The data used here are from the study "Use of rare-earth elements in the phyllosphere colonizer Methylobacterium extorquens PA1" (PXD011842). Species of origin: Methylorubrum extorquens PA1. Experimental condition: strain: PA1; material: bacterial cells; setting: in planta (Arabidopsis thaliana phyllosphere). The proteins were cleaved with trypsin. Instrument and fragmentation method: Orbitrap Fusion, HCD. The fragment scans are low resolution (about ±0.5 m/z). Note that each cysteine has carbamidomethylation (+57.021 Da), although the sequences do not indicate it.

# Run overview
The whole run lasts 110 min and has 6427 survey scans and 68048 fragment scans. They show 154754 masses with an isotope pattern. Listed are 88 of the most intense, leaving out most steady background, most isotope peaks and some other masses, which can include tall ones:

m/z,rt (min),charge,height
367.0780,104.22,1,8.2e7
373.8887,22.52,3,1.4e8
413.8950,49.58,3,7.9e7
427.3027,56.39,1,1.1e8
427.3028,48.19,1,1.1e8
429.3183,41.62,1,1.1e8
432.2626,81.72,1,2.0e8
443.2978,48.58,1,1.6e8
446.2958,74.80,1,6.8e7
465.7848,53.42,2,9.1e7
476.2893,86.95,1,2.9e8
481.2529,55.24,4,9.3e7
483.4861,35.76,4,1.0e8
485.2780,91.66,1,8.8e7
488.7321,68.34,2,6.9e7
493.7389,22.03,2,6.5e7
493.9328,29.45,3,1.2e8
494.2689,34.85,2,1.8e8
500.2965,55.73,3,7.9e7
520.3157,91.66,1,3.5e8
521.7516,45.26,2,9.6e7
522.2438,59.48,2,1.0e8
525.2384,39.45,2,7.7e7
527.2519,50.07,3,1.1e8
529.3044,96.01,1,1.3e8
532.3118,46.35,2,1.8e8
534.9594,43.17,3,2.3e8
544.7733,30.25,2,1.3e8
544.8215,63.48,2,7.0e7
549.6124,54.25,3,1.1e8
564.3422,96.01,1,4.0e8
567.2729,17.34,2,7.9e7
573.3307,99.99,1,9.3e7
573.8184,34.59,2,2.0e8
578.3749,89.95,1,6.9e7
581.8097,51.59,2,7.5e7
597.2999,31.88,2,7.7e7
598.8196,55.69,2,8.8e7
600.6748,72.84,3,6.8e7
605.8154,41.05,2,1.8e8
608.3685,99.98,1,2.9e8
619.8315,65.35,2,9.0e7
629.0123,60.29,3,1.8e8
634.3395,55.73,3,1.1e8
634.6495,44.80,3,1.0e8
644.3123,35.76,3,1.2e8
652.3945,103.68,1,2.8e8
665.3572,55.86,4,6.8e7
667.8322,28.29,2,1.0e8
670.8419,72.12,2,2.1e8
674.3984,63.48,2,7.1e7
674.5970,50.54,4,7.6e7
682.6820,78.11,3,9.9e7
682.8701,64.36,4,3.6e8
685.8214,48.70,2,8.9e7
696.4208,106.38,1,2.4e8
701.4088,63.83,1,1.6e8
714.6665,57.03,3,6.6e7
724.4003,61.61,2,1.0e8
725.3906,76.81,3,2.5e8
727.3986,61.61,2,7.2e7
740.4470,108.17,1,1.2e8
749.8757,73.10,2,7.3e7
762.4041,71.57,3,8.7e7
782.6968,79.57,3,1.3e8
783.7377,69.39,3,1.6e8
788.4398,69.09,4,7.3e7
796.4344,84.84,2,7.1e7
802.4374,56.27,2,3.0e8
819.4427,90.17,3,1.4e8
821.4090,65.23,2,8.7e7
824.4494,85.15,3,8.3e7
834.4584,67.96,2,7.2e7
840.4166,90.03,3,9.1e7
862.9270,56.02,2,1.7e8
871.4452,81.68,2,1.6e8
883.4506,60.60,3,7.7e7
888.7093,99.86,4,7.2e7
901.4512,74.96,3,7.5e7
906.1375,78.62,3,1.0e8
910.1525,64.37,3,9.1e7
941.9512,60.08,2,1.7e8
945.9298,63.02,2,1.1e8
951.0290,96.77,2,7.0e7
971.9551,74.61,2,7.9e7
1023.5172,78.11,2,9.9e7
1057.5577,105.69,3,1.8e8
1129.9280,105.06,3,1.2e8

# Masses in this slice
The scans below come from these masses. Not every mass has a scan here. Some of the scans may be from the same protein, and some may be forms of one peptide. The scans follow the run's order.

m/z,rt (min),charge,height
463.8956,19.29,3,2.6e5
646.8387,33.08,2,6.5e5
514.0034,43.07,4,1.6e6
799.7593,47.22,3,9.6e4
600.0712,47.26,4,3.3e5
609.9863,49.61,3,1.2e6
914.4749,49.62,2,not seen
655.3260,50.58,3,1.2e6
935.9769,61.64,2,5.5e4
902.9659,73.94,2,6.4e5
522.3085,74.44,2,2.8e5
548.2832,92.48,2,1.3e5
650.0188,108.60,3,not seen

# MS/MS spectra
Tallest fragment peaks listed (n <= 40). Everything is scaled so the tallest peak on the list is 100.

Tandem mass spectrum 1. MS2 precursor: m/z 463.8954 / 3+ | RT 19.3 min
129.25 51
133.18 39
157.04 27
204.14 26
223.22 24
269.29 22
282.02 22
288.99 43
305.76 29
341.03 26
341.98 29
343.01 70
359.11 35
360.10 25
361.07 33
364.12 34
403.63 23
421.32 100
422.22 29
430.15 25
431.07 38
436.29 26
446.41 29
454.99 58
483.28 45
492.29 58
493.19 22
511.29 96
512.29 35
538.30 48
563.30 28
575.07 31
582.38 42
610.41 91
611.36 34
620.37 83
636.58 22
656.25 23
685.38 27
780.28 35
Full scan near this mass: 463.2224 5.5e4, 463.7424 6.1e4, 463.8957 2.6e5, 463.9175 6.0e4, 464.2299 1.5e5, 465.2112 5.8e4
Matches:
1. GRPSLVCGAAGCGK | 0.99
From: non-specific serine/threonine protein kinase (TK0001_1349, A0A2N9AKQ6, Methylorubrum extorquens)
Ions assigned:
- 204.14: y2
- 364.12: y3
- 421.32: y4
- 492.29: y5
- 563.30: y6
- 620.37: y7
- 780.28: y8
- 511.29: b5
- 610.41: b6
- 305.76: b6^2
- 422.22: y4 isotope
- 493.19: y5 isotope
- 512.29: b5 isotope
- 611.36: b6 isotope

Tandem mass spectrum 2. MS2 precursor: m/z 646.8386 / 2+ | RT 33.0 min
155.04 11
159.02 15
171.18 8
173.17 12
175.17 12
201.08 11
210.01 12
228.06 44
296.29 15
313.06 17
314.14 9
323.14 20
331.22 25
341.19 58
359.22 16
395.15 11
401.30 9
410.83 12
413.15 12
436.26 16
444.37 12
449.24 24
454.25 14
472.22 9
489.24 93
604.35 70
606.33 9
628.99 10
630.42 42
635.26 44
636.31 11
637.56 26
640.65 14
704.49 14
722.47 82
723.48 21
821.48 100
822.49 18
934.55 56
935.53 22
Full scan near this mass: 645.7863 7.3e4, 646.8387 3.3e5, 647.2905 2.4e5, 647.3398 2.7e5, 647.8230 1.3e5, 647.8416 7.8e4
Matches:
1. GTSILVSGESGTGK | 0.90
From: non-specific serine/threonine protein kinase (TK0001_1349, A0A2N9AKQ6, Methylorubrum extorquens)
Ions assigned:
- 449.24: y5
- 635.26: y7
- 722.47: y8
- 821.48: y9
- 934.55: y10
- 159.02: b2
- 359.22: b4
- 472.22: b5
- 228.06: b3-18
- 341.19: b4-18
- 454.25: b5-18
- 331.22: a4
- 444.37: a5
- 636.31: y7 isotope
- 723.48: y8 isotope
- 822.49: y9 isotope
- 935.53: y10 isotope

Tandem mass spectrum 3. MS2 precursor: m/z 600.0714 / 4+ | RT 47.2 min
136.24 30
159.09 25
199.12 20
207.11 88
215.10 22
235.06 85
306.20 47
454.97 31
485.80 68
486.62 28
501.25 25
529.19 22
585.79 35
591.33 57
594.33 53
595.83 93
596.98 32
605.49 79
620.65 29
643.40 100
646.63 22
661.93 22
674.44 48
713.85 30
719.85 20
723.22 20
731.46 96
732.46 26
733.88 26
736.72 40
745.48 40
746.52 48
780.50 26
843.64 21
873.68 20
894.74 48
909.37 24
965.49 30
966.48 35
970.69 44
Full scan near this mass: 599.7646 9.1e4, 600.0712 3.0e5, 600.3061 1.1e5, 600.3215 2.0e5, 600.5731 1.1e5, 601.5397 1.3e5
Matches:
1. QLAEKGGLESVDLSPQAEEIRK | 0.90
From: DUF2380 domain-containing protein (Q8GEK7, Methylorubrum extorquens)
Ions assigned:
- 674.44: y5
- 745.48: y6
- 873.68: y7
- 970.69: y8
- 643.40: y11^2
- 736.72: y13^2
- 591.33: y16^3
- 719.85: y20^3
- 780.50: b8-17
- 909.37: b9-17
- 605.49: b12-18^2
- 661.93: b13-18^2
- 595.83: parent-18^4

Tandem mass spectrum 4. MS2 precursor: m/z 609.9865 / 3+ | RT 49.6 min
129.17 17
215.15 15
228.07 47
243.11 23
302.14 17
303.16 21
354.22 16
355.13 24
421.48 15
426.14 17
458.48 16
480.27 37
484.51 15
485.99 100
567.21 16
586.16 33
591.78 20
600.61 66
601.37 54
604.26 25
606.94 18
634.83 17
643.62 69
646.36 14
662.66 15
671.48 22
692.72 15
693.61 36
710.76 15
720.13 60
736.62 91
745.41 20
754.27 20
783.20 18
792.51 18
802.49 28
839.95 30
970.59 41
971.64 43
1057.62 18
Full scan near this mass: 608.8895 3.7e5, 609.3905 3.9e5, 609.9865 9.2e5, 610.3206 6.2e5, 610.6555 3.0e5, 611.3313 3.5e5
Compared with scan 3, this peptide measures about 569.32 Da lighter. The peaks in common include scan 3's y6, y8, y11^2 and y13^2.
Matches:
1. GGLESVDLSPQAEEIRK | 0.99
From: DUF2380 domain-containing protein (Q8GEK7, Methylorubrum extorquens)
Ions assigned:
- 303.16: y2
- 745.41: y6
- 970.59: y8
- 485.99: y8^2
- 1057.62: y9
- 586.16: y10^2
- 643.62: y11^2
- 692.72: y12^2
- 736.62: y13^2
- 228.07: b3
- 129.17: y1-18
- 426.14: b5-18
- 754.27: b15-18^2
- 604.26: parent-18^3

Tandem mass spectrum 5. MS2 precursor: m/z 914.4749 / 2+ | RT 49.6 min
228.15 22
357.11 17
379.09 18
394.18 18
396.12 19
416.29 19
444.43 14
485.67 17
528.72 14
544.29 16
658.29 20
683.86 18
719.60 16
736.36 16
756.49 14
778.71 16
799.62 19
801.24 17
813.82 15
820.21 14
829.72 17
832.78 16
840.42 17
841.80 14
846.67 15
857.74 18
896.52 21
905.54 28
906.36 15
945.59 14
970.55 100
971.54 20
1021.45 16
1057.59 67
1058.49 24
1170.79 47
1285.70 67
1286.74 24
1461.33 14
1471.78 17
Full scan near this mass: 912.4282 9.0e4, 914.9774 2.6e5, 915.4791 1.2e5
The same neutral mass as scan 4, in a different charge state and at about the same time. Recurring here: that scan's b3, y8, y9 and y13^2.
Matches:
1. GGLESVDLSPQAEEIRK | 0.99
From: DUF2380 domain-containing protein (Q8GEK7, Methylorubrum extorquens)
Ions assigned:
- 416.29: y3
- 970.55: y8
- 1057.59: y9
- 1170.79: y10
- 1285.70: y11
- 1471.78: y13
- 736.36: y13^2
- 801.24: y14^2
- 857.74: y15^2
- 228.15: b3
- 357.11: b4
- 658.29: b7
- 683.86: y12-18^2
- 840.42: b9-18
- 905.54: parent-18^2
- 971.54: y8 isotope
- 1058.49: y9 isotope
- 1286.74: y11 isotope

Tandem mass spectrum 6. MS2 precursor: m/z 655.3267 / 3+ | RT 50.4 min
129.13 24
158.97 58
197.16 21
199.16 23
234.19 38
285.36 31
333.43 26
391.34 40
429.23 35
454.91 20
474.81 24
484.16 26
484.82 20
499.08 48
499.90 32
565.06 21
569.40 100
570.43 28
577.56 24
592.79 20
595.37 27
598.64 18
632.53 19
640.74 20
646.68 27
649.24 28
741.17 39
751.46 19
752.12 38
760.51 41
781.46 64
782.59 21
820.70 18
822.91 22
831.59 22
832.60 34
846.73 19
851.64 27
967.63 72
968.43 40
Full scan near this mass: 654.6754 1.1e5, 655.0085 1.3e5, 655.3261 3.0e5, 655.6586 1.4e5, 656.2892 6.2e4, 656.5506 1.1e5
Matches:
1. GRPGVQADWPTDDPPLSR | 0.90
From: Lytic murein transglycosylase (BK022_13085, A0A1S1P5H7, Methylorubrum extorquens)
Ions assigned:
- 569.40: y5
- 285.36: y5^2
- 499.08: y9^2
- 592.79: y10^2
- 234.19: b5^2
- 595.37: b6
- 781.46: b8
- 391.34: b8^2
- 967.63: b9
- 484.16: b9^2
- 197.16: b2-17
- 640.74: b12^2 or y11-18^2
- 158.97: imm. W
- 570.43: y5 isotope
- 782.59: b8 isotope
- 968.43: b9 isotope

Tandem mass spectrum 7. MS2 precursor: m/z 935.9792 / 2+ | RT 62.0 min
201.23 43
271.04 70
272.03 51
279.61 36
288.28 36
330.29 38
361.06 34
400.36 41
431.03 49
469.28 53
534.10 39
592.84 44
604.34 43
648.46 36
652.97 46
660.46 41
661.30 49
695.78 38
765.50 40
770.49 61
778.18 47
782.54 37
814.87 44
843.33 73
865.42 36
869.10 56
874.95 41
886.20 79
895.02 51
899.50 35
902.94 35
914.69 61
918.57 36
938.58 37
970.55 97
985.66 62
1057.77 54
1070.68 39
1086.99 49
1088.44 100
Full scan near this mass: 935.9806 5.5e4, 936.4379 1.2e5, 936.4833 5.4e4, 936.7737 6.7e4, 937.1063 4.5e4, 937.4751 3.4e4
Matches:
1. [+43.0058]-GGLESVDLSPQAEEIRK | 0.35
From: DUF2380 domain-containing protein (Q8GEK7, Methylorubrum extorquens), if the peptide is right
Ions assigned:
- 970.55: y8
- 1057.77: y9
- 886.20: y16^2
- 400.36: b4
- 469.28: b5-18

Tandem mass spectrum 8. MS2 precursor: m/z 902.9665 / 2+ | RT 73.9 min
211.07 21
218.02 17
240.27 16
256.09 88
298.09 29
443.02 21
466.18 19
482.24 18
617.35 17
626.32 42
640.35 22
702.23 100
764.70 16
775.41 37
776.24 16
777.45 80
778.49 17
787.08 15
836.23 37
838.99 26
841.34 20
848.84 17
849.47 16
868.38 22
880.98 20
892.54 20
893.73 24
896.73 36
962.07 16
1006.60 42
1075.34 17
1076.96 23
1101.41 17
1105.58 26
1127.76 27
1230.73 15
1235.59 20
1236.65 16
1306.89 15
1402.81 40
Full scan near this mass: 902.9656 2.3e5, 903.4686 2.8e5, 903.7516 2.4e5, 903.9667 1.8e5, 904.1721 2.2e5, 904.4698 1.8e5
Matches:
1. AAIFPAEVNDPTLAYGR | 0.99
From: DUF2380 domain-containing protein (Q8GEK7, Methylorubrum extorquens)
Ions assigned:
- 466.18: y4
- 777.45: y7
- 892.54: y8
- 1006.60: y9
- 1105.58: y10
- 1402.81: y13
- 702.23: y13^2
- 775.41: y14^2
- 256.09: b3
- 482.24: b5-18
- 778.49: y7 isotope

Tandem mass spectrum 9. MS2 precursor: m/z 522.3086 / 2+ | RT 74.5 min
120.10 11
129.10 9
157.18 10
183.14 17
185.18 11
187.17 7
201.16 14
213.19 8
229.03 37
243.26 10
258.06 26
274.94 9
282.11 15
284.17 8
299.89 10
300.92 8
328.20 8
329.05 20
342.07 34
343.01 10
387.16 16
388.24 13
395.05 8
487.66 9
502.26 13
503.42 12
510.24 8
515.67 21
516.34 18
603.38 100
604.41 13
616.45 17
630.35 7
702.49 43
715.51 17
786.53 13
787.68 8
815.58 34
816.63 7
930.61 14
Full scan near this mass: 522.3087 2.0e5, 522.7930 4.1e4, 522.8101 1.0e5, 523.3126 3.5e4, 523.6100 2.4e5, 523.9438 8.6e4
Matches:
1. LDLVTDVLR | 0.99
From: DUF2380 domain-containing protein (Q8GEK7, Methylorubrum extorquens)
Ions assigned:
- 387.16: y3
- 502.26: y4
- 603.38: y5
- 702.49: y6
- 815.58: y7
- 930.61: y8
- 229.03: b2
- 342.07: b3
- 157.18: y1-18
- 201.16: a2
- 604.41: y5 isotope
- 816.63: y7 isotope

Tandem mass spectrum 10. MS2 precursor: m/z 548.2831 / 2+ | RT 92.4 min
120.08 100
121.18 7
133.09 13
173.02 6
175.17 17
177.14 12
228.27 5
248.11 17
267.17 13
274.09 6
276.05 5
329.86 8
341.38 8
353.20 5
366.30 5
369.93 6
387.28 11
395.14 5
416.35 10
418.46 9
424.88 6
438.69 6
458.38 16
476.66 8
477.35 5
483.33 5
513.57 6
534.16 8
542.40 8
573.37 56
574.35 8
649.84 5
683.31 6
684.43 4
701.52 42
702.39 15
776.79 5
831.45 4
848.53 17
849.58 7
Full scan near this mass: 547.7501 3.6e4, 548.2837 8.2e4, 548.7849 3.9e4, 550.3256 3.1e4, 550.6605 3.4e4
Matches: unassigned

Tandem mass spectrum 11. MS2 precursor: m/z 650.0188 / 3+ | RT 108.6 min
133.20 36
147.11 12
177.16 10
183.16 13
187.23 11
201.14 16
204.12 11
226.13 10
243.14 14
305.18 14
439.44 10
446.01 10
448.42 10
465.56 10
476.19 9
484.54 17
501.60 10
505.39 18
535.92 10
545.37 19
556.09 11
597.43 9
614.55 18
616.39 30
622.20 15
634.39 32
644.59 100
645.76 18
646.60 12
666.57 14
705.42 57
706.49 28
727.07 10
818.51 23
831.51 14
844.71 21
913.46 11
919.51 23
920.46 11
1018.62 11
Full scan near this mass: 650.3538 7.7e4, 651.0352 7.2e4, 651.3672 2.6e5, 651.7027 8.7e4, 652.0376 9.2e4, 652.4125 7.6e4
Matches:
1. GANQLFSLVVTIAEAETGK | 0.99
From: DUF2380 domain-containing protein (Q8GEK7, Methylorubrum extorquens)
Ions assigned:
- 147.11: y1
- 204.12: y2
- 305.18: y3
- 505.39: y5
- 634.39: y6
- 705.42: y7
- 818.51: y8
- 919.51: y9
- 1018.62: y10
- 243.14: b3
- 831.51: b8
- 844.71: y16-18^2
- 226.13: b3-17
- 706.49: y7 isotope
- 920.46: y9 isotope

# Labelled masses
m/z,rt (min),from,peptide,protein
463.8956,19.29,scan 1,GRPSLVCGAAGCGK,non-specific serine/threonine protein kinase (A0A2N9AKQ6)
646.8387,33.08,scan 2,GTSILVSGESGTGK,non-specific serine/threonine protein kinase (A0A2N9AKQ6)
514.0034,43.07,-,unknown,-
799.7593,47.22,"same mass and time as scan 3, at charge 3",QLAEKGGLESVDLSPQAEEIRK,DUF2380 domain-containing protein (Q8GEK7)
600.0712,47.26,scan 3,QLAEKGGLESVDLSPQAEEIRK,DUF2380 domain-containing protein (Q8GEK7)
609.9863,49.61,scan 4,GGLESVDLSPQAEEIRK,DUF2380 domain-containing protein (Q8GEK7)
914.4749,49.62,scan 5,GGLESVDLSPQAEEIRK,DUF2380 domain-containing protein (Q8GEK7)
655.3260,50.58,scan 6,GRPGVQADWPTDDPPLSR,Lytic murein transglycosylase (A0A1S1P5H7)
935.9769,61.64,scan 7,[+43.0058]-GGLESVDLSPQAEEIRK (only a guess),"DUF2380 domain-containing protein (Q8GEK7), if the peptide is right"
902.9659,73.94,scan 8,AAIFPAEVNDPTLAYGR,DUF2380 domain-containing protein (Q8GEK7)
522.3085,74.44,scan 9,LDLVTDVLR,DUF2380 domain-containing protein (Q8GEK7)
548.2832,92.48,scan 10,unknown,-
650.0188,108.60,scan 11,GANQLFSLVVTIAEAETGK,DUF2380 domain-containing protein (Q8GEK7)

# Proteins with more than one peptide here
- Scans 1 and 2: 2 peptides of non-specific serine/threonine protein kinase (TK0001_1349, A0A2N9AKQ6, Methylorubrum extorquens). These scans cover residues 48-61 and 289-302 of its 579 residues.
- Scans 3, 4, 5, 8, 9 and 11: 5 peptides of DUF2380 domain-containing protein (Q8GEK7, Methylorubrum extorquens). These scans cover residues 33-49, 59-67, 69-90 and 121-139 of its 177 residues. Scan 7 may belong here too.